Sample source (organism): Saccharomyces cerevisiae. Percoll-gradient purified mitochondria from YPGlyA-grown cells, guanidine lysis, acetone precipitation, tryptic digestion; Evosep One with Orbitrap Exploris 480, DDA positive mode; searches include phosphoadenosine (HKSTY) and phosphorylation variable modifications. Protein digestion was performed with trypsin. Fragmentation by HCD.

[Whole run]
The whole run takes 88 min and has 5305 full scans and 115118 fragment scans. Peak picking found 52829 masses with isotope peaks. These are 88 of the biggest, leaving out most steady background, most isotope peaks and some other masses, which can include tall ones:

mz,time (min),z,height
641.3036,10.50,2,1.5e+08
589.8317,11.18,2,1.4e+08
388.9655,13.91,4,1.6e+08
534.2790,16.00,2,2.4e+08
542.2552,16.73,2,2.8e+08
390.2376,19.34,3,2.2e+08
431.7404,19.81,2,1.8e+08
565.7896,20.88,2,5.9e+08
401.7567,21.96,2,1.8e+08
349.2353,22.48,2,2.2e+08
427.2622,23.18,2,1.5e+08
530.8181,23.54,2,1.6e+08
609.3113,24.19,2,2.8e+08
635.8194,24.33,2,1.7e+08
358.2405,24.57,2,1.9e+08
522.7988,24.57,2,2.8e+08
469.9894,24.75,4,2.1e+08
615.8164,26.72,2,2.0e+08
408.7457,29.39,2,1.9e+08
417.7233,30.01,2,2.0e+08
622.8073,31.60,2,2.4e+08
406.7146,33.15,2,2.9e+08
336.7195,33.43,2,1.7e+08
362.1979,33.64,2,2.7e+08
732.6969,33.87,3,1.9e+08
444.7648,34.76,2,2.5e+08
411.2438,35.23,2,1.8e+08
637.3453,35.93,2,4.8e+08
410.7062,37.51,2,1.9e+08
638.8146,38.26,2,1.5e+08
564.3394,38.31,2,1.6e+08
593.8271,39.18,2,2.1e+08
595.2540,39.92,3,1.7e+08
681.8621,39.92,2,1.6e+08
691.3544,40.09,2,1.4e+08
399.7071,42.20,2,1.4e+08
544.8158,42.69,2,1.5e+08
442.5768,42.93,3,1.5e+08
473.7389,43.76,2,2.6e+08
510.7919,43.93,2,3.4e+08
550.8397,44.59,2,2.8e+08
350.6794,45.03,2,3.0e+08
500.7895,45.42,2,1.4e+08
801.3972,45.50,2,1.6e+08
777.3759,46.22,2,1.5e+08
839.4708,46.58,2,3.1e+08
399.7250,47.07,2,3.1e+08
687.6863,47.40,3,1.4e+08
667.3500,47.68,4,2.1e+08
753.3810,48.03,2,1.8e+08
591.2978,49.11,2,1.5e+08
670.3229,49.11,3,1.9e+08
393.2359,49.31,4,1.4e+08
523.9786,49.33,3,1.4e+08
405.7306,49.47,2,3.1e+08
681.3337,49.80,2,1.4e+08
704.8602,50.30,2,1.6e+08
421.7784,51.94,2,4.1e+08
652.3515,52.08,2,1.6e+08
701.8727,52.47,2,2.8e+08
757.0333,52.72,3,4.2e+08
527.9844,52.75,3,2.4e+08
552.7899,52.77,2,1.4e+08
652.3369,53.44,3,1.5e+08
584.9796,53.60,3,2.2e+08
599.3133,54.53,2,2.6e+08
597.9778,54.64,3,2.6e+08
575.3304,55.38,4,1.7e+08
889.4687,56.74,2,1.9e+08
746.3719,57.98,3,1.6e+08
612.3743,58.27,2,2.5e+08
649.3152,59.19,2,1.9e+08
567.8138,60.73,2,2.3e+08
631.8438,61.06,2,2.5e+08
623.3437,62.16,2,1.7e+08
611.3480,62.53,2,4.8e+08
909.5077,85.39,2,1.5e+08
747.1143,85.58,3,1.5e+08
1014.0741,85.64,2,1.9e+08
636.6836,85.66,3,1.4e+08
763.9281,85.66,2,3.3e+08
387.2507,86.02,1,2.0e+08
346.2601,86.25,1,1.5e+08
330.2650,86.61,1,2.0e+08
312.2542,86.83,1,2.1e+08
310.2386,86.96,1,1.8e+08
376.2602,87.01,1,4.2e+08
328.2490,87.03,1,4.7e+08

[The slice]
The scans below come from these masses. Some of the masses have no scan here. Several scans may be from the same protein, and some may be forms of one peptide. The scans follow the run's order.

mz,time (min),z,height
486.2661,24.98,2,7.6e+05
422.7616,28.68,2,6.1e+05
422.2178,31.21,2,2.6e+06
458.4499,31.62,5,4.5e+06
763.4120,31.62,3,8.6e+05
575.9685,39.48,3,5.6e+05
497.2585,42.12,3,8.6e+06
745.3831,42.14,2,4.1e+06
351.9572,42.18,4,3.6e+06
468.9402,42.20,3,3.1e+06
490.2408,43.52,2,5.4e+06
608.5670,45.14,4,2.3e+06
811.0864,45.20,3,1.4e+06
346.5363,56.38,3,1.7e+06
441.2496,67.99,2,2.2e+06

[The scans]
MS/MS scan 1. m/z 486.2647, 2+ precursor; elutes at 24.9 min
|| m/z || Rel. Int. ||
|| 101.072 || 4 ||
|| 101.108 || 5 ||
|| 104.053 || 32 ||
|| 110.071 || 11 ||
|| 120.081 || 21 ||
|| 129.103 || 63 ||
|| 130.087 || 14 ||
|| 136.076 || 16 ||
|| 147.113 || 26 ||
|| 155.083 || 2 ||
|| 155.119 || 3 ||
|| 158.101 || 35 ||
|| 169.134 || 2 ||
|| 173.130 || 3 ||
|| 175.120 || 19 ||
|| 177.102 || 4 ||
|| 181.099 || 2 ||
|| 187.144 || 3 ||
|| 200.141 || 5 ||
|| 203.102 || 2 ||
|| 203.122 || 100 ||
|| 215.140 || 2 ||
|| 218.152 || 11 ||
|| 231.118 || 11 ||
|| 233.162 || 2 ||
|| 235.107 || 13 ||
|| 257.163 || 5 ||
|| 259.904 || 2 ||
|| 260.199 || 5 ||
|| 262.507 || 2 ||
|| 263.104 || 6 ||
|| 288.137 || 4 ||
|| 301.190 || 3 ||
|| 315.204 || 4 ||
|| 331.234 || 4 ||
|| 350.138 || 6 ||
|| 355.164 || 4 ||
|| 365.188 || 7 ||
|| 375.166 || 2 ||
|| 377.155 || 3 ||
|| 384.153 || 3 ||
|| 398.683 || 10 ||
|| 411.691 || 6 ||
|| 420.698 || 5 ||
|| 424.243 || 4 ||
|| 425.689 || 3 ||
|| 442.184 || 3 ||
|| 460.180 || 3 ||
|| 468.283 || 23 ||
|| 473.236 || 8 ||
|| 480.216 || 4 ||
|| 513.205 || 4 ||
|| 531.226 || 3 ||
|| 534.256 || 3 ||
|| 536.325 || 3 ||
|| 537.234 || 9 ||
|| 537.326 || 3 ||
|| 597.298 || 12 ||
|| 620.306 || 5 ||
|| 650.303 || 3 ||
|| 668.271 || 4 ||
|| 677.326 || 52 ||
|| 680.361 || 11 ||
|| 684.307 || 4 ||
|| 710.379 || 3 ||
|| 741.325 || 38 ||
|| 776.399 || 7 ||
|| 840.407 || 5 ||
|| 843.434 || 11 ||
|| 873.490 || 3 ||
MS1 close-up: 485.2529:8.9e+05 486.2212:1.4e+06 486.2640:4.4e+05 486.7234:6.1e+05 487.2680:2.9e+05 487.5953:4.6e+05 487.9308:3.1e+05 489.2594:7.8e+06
Explained peaks: 147.113 y1 +K; 218.152 y2 +A; 331.234 y3 +L; 680.361 y6 +SDF; 843.434 y7 +Y; 129.103 y1-H2O; 130.087 y1-NH3; 200.141 y2-H2O; 101.108 a1; 120.081 immonium F; 136.076 immonium Y
Peptide: KYSDFLAK [98%]

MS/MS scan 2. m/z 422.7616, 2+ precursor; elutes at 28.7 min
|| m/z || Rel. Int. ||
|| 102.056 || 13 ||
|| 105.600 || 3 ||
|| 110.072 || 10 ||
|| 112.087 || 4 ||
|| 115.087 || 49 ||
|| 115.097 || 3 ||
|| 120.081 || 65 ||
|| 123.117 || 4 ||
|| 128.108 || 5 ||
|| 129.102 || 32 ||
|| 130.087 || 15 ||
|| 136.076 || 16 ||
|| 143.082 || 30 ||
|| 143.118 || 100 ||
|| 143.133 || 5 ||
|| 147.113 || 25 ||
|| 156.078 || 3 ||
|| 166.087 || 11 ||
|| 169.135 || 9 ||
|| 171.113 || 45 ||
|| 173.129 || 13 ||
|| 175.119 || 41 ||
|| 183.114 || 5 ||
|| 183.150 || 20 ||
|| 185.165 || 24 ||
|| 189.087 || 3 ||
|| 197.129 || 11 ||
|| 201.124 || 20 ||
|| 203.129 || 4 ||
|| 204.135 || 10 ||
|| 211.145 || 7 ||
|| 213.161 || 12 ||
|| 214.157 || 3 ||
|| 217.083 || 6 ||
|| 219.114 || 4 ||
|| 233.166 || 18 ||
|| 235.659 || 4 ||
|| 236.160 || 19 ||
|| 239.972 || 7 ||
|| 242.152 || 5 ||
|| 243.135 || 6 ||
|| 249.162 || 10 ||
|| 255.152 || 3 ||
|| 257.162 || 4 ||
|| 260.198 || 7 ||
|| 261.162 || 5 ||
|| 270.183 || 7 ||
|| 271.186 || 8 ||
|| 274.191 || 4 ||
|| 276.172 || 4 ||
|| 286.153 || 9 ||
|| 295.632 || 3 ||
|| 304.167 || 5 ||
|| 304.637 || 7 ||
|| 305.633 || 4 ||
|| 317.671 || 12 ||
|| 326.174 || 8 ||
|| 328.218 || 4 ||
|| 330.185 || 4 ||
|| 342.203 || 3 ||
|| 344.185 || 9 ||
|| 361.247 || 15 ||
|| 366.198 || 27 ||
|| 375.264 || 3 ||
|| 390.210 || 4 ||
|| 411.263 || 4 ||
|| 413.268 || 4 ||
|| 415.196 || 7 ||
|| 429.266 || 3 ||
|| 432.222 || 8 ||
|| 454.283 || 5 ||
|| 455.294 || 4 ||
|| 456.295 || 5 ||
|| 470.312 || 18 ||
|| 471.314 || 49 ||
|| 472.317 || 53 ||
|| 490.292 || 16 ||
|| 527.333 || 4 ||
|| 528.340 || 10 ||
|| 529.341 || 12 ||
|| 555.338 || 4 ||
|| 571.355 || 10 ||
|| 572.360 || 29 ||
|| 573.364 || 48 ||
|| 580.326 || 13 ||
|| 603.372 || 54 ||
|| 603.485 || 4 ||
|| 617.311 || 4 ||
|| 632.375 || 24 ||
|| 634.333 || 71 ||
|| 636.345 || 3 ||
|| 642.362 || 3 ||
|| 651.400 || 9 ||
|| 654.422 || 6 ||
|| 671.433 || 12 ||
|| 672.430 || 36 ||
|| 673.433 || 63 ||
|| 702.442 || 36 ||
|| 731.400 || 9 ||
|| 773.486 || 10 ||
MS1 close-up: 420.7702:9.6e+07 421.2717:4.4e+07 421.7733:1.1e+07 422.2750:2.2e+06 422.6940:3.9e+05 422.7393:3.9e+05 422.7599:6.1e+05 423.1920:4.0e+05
Explained peaks: 147.113 y1 +K; 260.198 y2 +L; 361.247 y3 +T; 490.292 y4 +E; 603.372 y5 +L; 702.442 y6 +V; 773.486 y7 +A; 143.082 b2 +AA; 242.152 b3 +V; 129.102 y1-H2O; 130.087 y1-NH3; 115.087 a2; 214.157 a3; 102.056 immonium E
Peptide: AAVLETLK [99%]

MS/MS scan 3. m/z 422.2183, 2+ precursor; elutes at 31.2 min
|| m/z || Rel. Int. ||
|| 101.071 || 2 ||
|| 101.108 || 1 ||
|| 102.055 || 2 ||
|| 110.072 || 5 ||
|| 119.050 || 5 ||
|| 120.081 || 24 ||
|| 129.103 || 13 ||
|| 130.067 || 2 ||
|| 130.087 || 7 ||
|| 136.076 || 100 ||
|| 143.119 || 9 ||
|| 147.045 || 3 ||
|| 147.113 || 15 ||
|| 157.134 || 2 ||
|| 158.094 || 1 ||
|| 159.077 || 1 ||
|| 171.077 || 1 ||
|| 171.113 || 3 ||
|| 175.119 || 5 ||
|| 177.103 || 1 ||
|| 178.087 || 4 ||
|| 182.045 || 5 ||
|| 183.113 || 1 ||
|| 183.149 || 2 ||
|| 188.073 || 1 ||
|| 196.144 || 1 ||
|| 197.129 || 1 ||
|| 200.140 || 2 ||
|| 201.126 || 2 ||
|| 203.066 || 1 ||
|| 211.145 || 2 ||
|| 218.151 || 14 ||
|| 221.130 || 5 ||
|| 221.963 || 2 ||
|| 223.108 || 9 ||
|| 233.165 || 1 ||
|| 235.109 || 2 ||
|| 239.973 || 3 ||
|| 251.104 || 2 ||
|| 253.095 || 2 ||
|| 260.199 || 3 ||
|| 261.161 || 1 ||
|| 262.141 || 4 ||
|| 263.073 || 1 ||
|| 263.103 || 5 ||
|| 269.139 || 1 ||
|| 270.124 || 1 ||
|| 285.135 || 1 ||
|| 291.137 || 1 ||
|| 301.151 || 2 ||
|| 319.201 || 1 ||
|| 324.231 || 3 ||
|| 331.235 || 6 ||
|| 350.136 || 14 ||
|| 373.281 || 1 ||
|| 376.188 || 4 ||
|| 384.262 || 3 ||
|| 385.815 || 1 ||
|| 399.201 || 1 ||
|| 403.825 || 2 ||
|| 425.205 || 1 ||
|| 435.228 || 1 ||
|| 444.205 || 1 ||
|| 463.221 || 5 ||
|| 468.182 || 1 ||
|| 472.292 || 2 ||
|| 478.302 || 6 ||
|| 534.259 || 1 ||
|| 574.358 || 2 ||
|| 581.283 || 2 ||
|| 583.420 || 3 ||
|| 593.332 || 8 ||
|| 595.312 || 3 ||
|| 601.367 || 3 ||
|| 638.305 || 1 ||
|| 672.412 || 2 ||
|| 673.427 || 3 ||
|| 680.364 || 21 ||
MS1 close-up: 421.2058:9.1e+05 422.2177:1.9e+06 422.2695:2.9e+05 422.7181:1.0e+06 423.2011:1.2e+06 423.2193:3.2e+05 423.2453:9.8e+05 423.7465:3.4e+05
Against scan 1, the neutral mass is about 128.09 Da lighter. Shared peaks include scan 1's y1, y2, y3 and y6.
Explained peaks: 147.113 y1 +K; 218.151 y2 +A; 331.235 y3 +L; 478.302 y4 +F; 593.332 y5 +D; 680.364 y6 +S; 251.104 b2 +YS; 129.103 y1-H2O; 130.087 y1-NH3; 200.140 y2-H2O; 201.126 y2-NH3; 223.108 a2; 203.066 int SD; 233.165 int FL-CO; 235.109 int DF-CO; 261.161 int FL; 263.103 int DF; 350.136 int SDF; 376.188 int DFL; 463.221 int SDFL; 101.108 immonium K; 120.081 immonium F; 136.076 immonium Y
Peptide: YSDFLAK [99%]

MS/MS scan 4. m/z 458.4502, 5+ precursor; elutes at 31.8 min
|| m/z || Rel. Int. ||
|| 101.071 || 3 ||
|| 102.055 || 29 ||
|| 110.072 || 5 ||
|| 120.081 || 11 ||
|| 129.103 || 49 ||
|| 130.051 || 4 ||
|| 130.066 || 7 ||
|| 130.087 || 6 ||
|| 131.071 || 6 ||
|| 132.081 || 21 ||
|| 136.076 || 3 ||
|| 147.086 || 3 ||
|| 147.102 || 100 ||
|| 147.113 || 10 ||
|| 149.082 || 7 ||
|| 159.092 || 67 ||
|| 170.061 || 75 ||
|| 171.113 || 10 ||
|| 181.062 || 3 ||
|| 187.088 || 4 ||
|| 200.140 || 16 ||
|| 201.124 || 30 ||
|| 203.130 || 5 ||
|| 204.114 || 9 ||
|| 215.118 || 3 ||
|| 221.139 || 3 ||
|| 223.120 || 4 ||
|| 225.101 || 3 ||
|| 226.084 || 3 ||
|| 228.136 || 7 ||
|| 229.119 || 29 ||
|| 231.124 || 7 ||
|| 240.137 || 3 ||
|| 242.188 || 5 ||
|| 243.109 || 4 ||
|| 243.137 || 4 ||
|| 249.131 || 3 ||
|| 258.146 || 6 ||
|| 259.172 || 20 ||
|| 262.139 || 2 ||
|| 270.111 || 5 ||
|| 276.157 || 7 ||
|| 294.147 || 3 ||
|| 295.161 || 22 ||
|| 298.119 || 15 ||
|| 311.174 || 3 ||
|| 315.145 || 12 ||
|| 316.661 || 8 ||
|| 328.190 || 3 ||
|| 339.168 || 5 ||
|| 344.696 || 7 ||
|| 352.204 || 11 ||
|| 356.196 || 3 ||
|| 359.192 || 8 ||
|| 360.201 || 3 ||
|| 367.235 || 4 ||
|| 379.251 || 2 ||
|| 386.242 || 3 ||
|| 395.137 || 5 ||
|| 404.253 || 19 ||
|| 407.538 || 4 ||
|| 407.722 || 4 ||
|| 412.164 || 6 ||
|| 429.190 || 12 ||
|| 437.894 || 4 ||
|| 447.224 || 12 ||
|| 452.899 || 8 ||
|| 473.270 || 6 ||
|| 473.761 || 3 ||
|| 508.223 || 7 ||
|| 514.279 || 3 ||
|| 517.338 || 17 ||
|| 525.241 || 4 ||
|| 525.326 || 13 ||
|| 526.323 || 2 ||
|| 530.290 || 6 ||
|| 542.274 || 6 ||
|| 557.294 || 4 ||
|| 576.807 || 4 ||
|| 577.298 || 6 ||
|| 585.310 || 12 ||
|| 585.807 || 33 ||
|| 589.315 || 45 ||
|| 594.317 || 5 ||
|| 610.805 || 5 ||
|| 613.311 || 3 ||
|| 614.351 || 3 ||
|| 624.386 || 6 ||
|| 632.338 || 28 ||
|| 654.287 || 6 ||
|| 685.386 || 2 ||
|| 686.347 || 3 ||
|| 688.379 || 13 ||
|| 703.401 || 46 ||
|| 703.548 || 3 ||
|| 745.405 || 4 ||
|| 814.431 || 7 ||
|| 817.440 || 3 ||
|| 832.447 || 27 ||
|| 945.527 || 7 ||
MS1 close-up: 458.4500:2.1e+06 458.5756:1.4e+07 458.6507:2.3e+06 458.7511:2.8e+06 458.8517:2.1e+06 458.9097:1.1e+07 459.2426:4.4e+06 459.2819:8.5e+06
Explained peaks: 147.113 y1 +K; 262.139 y2 +D; 359.192 y3 +P; 610.805 y11(2+); 407.538 y11(3+); 242.188 b2 +IK; 379.251 b3 +H; 129.103 y1-H2O; 130.087 y1-NH3; 328.190 y6-H2O(2+); 110.072 immonium H; 120.081 immonium F; 136.076 immonium Y
Peptide: IKHPSYTLKPGDMFSVKPDK [90%]

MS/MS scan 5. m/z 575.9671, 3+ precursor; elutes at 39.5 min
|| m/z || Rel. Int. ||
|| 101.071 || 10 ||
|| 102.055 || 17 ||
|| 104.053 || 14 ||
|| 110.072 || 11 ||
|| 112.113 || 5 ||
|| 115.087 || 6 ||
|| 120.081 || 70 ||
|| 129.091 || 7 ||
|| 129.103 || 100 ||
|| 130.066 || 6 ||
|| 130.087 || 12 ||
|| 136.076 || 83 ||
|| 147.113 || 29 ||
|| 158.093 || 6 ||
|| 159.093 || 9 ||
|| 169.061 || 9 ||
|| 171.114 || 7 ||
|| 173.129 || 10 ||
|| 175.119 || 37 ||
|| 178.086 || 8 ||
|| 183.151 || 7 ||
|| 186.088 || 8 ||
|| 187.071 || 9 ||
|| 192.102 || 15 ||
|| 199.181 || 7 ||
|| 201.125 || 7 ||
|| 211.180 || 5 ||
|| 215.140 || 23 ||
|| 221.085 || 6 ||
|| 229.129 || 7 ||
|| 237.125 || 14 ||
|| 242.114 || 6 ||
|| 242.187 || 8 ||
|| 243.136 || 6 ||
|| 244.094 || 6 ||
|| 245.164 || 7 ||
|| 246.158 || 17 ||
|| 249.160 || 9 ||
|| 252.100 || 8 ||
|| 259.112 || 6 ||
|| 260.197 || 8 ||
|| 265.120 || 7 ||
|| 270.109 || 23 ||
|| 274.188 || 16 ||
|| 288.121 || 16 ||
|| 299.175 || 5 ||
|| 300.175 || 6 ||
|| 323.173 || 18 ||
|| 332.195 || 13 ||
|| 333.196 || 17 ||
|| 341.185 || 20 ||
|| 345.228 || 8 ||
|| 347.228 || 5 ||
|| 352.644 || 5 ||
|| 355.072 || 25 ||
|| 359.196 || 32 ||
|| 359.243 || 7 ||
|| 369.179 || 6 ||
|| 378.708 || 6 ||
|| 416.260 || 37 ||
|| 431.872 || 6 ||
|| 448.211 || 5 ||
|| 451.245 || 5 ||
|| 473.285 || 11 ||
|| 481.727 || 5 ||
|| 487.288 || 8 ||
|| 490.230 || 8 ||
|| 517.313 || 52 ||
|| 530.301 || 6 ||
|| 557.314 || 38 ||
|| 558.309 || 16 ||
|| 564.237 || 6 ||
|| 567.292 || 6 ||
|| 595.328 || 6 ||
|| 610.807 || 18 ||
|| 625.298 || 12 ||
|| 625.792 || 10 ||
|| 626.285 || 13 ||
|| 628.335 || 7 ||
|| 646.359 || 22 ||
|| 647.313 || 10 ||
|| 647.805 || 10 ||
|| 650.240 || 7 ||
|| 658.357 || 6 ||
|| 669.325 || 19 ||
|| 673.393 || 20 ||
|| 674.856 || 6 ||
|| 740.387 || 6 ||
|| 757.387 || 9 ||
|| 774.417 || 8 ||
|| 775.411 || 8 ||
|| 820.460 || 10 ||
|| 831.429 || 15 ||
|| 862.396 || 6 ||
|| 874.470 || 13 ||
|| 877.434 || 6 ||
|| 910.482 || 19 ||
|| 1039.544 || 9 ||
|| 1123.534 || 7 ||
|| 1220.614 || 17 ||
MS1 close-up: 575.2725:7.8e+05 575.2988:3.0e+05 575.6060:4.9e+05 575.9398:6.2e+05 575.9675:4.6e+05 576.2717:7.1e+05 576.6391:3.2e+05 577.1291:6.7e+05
Compared with scan 4, the neutral mass is about 562.34 Da lighter. Recurring here: that scan's y1, y3 and y11(2+).
Explained peaks: 147.113 y1 +K; 359.196 y3 +PD; 487.288 y4 +K; 673.393 y6 +SV; 820.460 y7 +F; 1220.614 y11; 610.807 y11(2+); 674.856 y12(2+) +K; 265.120 b2 +YT; 775.411 b7; 129.103 y1-H2O; 130.087 y1-NH3; 341.185 y3-H2O; 757.387 b7-H2O; 237.125 a2; 270.109 int PGD; 104.053 immonium M; 120.081 immonium F; 136.076 immonium Y
Peptide: YTLKPGDMFSVKPDK [99%]

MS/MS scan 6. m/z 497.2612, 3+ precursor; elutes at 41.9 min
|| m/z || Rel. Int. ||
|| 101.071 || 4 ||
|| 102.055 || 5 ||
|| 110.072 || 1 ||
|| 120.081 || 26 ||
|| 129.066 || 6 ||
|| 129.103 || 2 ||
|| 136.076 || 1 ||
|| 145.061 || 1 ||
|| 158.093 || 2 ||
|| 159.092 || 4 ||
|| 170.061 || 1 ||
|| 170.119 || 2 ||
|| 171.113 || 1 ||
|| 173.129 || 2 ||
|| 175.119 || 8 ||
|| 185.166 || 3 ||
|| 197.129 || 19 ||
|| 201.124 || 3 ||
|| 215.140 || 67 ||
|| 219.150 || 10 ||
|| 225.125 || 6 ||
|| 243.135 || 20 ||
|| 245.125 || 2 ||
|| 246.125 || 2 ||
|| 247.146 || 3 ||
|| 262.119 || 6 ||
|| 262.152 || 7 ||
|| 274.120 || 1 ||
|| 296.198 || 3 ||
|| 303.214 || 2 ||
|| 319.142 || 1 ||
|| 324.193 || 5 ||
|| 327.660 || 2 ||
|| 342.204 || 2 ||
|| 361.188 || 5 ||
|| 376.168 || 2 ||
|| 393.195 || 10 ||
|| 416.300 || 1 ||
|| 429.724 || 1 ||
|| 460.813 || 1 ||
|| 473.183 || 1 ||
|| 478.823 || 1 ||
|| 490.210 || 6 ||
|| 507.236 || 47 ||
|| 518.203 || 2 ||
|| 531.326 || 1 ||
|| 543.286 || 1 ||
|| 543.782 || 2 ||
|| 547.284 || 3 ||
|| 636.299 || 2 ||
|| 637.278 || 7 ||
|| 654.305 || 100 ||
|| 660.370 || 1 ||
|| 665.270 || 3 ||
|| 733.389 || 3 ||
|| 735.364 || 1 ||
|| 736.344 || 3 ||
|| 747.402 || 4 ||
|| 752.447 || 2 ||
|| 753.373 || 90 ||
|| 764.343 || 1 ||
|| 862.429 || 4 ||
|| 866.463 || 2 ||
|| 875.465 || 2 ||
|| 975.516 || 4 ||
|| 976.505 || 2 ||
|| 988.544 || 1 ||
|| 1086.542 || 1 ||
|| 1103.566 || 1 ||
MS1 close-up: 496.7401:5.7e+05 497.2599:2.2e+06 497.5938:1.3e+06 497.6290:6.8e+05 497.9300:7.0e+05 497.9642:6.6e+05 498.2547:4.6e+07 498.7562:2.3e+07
Explained peaks: 175.119 y1 +R; 303.214 y2 +K; 416.300 y3 +L; 531.326 y4 +D; 733.389 y6 +SD; 862.429 y7 +E; 975.516 y8 +I; 1103.566 y9 +Q; 201.124 b2 +IS; 158.093 y1-NH3; 1086.542 y9-NH3; 543.286 y9-H2O(2+); 543.782 y9-NH3(2+); 173.129 a2; 101.071 immonium Q; 102.055 immonium E; 159.092 immonium W
Peptide: ISWQIESDDLKR [90%]
Likely interfering peptide: EIVFNMSR, charge 2, m/z 498.26; its peaks: 243.135 b2; 262.152 y2; 342.204 b3; 393.195 y3; 507.236 y4; 654.305 y5; 753.373 y6; 866.463 y7

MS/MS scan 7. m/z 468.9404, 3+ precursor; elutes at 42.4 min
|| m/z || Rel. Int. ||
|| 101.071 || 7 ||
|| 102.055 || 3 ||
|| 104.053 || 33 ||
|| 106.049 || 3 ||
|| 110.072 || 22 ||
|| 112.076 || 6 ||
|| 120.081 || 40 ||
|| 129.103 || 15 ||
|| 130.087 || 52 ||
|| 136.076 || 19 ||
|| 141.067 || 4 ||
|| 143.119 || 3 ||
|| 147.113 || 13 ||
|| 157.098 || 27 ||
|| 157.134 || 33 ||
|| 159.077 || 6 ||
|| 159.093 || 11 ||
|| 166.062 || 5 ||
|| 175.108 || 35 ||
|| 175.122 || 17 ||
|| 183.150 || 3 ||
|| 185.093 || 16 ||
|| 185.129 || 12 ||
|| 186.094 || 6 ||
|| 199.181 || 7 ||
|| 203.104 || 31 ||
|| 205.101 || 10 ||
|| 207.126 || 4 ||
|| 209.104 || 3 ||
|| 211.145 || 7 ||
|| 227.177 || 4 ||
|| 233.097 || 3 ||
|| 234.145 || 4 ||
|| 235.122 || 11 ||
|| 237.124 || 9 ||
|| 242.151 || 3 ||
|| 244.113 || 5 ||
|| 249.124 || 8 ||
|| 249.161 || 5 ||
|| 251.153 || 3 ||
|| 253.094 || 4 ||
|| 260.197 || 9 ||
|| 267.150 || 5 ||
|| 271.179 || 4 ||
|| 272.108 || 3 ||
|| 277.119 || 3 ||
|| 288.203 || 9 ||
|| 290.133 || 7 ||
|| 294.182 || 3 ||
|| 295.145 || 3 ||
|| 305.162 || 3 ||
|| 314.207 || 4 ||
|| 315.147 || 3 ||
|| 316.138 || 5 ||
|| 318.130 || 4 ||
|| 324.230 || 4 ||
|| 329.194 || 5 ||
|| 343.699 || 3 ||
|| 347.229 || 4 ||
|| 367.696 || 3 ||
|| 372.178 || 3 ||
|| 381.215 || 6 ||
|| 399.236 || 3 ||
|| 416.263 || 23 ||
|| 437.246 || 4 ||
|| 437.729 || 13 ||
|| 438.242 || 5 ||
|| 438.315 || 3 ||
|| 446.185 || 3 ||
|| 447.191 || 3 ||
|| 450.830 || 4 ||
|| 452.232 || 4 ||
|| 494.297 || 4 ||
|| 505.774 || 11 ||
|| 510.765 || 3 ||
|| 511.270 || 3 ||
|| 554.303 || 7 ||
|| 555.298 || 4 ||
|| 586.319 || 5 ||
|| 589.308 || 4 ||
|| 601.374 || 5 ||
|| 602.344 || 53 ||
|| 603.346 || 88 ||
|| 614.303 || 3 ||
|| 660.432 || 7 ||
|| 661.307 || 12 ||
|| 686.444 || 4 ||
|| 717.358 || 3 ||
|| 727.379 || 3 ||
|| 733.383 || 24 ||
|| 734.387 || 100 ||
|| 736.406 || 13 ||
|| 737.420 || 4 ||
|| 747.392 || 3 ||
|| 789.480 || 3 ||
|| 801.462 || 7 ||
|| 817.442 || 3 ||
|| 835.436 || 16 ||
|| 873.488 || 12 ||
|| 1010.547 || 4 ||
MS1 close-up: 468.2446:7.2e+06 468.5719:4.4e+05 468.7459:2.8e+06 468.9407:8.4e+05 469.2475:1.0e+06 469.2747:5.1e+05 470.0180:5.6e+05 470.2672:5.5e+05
Explained peaks: 147.113 y1 +K; 294.182 y2 +F; 381.215 y3 +S; 494.297 y4 +I; 873.488 y7 +HLE; 437.246 y7(2+); 1010.547 y8 +H; 505.774 y8(2+); 554.303 y9(2+) +P; 185.129 b2 +AI; 129.103 y1-H2O; 130.087 y1-NH3; 157.134 a2; 324.230 int ILP; 372.178 int PHH; 614.303 int PHHLE; 102.055 immonium E; 110.072 immonium H; 120.081 immonium F
Peptide: AILPHHLEISFK [95%]

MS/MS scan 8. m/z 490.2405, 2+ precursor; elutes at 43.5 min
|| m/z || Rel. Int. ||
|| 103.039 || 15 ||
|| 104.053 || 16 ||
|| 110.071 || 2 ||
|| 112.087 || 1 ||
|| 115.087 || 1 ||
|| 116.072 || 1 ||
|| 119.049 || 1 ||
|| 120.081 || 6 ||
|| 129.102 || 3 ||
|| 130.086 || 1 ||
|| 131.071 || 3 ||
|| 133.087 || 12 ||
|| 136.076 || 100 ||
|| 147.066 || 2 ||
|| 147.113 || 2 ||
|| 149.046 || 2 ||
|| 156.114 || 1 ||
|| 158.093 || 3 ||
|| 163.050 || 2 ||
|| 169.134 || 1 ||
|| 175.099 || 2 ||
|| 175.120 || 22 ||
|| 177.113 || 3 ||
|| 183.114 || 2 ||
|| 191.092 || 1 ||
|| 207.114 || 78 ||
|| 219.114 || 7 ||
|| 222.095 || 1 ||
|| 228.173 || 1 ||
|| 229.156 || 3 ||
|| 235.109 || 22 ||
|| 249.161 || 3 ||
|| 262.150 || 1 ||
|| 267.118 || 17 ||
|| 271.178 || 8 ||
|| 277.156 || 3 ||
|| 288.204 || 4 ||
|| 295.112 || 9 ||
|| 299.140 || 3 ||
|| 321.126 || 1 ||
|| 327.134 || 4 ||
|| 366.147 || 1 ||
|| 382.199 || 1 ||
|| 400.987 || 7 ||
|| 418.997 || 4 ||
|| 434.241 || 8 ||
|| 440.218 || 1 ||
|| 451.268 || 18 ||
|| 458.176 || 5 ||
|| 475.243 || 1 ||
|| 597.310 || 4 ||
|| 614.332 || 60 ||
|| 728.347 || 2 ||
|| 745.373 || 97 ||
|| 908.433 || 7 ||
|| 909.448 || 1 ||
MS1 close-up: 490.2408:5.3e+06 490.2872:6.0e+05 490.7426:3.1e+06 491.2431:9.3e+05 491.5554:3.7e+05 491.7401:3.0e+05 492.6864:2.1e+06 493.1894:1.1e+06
Explained peaks: 175.120 y1 +R; 288.204 y2 +L; 451.268 y3 +Y; 614.332 y4 +Y; 745.373 y5 +M; 908.433 y6 +Y; 235.109 b2 +AY; 366.147 b3 +M; 158.093 y1-NH3; 271.178 y2-NH3; 434.241 y3-NH3; 597.310 y4-NH3; 728.347 y5-NH3; 207.114 a2; 249.161 int YL-CO; 267.118 int YM-CO; 277.156 int YL; 295.112 int YM; 299.140 int YY-CO; 327.134 int YY; 440.218 int YYL; 458.176 int YMY; 104.053 immonium M; 112.087 immonium R-NH3; 136.076 immonium Y
Peptide: AYMYYLR [99%]

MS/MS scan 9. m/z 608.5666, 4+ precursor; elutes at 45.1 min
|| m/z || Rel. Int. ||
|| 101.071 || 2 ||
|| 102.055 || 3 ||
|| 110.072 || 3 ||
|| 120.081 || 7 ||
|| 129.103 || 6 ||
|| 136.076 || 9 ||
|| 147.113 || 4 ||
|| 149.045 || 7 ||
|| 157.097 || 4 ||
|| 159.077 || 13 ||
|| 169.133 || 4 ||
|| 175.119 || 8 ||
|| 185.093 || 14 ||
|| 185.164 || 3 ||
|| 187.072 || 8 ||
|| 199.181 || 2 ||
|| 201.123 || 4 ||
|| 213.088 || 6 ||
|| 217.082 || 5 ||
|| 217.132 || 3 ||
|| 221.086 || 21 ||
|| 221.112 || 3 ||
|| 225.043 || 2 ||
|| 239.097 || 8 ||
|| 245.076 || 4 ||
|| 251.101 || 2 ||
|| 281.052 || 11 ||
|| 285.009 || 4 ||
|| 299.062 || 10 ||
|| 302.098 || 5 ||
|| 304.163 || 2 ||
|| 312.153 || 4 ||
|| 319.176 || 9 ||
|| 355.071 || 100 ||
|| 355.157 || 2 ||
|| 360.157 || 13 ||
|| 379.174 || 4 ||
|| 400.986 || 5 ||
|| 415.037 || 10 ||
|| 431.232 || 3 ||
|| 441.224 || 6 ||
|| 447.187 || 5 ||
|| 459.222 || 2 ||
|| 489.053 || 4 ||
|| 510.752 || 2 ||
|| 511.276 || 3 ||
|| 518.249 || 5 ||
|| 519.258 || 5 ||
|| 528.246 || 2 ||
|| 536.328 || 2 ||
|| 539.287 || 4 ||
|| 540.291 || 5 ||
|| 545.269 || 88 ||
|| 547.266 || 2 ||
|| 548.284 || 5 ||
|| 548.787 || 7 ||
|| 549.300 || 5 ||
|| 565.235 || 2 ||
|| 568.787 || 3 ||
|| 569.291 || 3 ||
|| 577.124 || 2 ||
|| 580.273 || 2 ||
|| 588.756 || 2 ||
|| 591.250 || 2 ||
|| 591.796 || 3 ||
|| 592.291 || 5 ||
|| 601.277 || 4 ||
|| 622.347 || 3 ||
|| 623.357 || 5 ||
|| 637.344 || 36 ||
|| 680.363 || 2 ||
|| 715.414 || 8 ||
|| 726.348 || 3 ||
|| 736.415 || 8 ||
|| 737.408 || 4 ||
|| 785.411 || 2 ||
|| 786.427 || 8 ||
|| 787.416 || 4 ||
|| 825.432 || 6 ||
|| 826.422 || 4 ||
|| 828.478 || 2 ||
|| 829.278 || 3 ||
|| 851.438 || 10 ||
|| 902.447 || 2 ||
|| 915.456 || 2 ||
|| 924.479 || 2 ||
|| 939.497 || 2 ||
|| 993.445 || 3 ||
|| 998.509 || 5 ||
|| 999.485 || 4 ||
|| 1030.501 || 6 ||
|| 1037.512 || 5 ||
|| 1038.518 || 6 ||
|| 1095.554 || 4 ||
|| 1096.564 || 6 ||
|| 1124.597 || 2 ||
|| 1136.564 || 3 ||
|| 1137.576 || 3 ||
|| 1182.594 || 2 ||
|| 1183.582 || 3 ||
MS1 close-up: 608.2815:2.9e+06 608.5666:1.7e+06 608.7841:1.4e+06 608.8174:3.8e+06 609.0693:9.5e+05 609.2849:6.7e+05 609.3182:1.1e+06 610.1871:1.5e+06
Explained peaks: 175.119 y1 +R; 304.163 y2 +E; 441.224 y3 +H; 221.112 y3(2+); 540.291 y4 +V; 637.344 y5 +P; 319.176 y5(2+); 736.415 y6 +V; 851.438 y7 +D; 998.509 y8 +F; 1095.554 y9 +P; 548.284 y9(2+); 1182.594 y10 +S; 591.796 y10(2+); 213.088 b2 +DP; 312.153 b3 +V; 539.287 b5 +AR; 1037.512 b10; 519.258 b10(2+); 1136.564 b11 +V; 568.787 b11(2+); 185.093 a2; 360.157 int PFD; 447.187 int SPFD; 459.222 int PFDV; 101.071 immonium Q; 102.055 immonium E; 110.072 immonium H; 120.081 immonium F; 548.787 y9(2+)+i; 569.291 b11(2+)+i; 1038.518 b10+i; 1137.576 b11+i
Peptide: DPVARPGQSEVISPFDVPVHER [99%]

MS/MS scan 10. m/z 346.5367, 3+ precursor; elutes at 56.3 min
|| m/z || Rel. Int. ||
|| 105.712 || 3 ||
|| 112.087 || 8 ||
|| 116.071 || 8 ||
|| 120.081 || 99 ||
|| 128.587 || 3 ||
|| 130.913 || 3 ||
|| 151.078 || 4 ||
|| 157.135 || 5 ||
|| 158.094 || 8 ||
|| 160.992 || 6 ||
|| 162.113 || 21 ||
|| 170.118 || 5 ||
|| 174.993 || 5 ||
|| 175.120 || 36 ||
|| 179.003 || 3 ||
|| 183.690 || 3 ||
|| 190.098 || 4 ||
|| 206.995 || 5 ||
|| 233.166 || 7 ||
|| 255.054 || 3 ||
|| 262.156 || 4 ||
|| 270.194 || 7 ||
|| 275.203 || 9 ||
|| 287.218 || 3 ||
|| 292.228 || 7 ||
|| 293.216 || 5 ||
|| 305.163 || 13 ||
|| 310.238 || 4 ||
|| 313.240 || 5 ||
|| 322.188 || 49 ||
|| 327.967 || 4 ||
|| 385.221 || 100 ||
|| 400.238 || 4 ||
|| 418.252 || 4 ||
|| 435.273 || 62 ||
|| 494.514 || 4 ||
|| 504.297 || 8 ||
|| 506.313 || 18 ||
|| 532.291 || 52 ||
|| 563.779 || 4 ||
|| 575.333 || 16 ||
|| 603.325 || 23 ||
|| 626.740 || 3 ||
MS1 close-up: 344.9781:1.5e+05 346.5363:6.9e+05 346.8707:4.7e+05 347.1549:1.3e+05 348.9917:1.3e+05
Explained peaks: 175.120 y1 +R; 322.188 y2 +F; 435.273 y3 +L; 506.313 y4 +A; 270.194 b2 +RL; 385.221 b3 +D; 532.291 b4 +F; 603.325 b5 +A; 158.094 y1-NH3; 305.163 y2-NH3; 504.297 a4; 575.333 a5; 112.087 immonium R-NH3; 120.081 immonium F
Peptide: RLDFALFR [99%]

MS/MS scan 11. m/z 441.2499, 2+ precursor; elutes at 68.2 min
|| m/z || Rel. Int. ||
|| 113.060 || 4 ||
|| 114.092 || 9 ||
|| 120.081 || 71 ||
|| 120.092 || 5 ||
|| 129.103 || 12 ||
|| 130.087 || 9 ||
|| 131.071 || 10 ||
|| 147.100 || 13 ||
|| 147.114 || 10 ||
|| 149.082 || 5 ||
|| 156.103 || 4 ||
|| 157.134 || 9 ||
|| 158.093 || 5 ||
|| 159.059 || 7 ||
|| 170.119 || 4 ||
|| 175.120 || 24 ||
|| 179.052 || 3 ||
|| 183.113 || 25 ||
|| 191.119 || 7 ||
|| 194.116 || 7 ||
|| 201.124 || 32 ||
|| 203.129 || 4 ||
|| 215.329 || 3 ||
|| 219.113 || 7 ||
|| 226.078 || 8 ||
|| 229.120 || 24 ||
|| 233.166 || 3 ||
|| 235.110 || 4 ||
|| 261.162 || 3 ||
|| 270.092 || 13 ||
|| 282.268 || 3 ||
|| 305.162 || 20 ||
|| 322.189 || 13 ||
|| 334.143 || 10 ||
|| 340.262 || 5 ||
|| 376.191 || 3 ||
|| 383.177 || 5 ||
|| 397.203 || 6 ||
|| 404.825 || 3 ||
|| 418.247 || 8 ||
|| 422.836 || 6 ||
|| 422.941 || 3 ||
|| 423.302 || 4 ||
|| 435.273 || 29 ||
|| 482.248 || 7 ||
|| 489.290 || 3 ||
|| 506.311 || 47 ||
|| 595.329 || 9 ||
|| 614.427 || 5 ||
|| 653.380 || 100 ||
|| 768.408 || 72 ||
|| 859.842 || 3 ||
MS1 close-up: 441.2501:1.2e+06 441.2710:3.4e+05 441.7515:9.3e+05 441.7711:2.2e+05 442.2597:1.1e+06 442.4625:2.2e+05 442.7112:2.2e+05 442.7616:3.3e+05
Relative to scan 10, the neutral mass is about 156.10 Da lighter. Recurring here: that scan's y1, y2, y3 and y4. Shifted by that mass: that scan's b3 to 229.120 (b2 here), b4 to 376.191 (b3 here).
Explained peaks: 175.120 y1 +R; 322.189 y2 +F; 435.273 y3 +L; 506.311 y4 +A; 653.380 y5 +F; 768.408 y6 +D; 229.120 b2 +LD; 376.191 b3 +F; 158.093 y1-NH3; 305.162 y2-NH3; 418.247 y3-NH3; 201.124 a2; 191.119 int FA-CO; 219.113 int FA; 233.166 int LF-CO; 261.162 int LF; 334.143 int DFA; 120.081 immonium F
Peptide: LDFALFR [99%]

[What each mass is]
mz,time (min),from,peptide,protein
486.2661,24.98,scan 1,KYSDFLAK,AIM23
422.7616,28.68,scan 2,AAVLETLK,AIM23
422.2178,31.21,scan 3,YSDFLAK,AIM23
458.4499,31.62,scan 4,IKHPSYTLKPGDMFSVKPDK,NAM9
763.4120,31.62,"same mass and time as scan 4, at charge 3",IKHPSYTLKPGDMFSVKPDK,NAM9
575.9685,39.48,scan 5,YTLKPGDMFSVKPDK,NAM9
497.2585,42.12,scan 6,ISWQIESDDLKR,AIM23
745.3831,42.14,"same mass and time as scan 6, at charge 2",ISWQIESDDLKR,AIM23
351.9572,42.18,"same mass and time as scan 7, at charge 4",AILPHHLEISFK,NAM9
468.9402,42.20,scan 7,AILPHHLEISFK,NAM9
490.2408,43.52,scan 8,AYMYYLR,NAM9
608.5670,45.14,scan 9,DPVARPGQSEVISPFDVPVHER,NAM9
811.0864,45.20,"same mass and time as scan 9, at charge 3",DPVARPGQSEVISPFDVPVHER,NAM9
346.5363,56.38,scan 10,RLDFALFR,NAM9
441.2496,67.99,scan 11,LDFALFR,NAM9

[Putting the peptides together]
- Scans 1, 2, 3 and 6: 4 peptides of Altered inheritance of mitochondria protein 23, mitochondrial (AIM23, P47015). These scans cover residues 177-184, 217-228 and 286-293 of its 356 residues.
- Scans 4, 5, 7, 8, 9, 10 and 11: 7 peptides of Small ribosomal subunit protein uS4m (NAM9, P27929). These scans cover residues 104-111, 137-156, 435-446 and 455-483 of its 486 residues.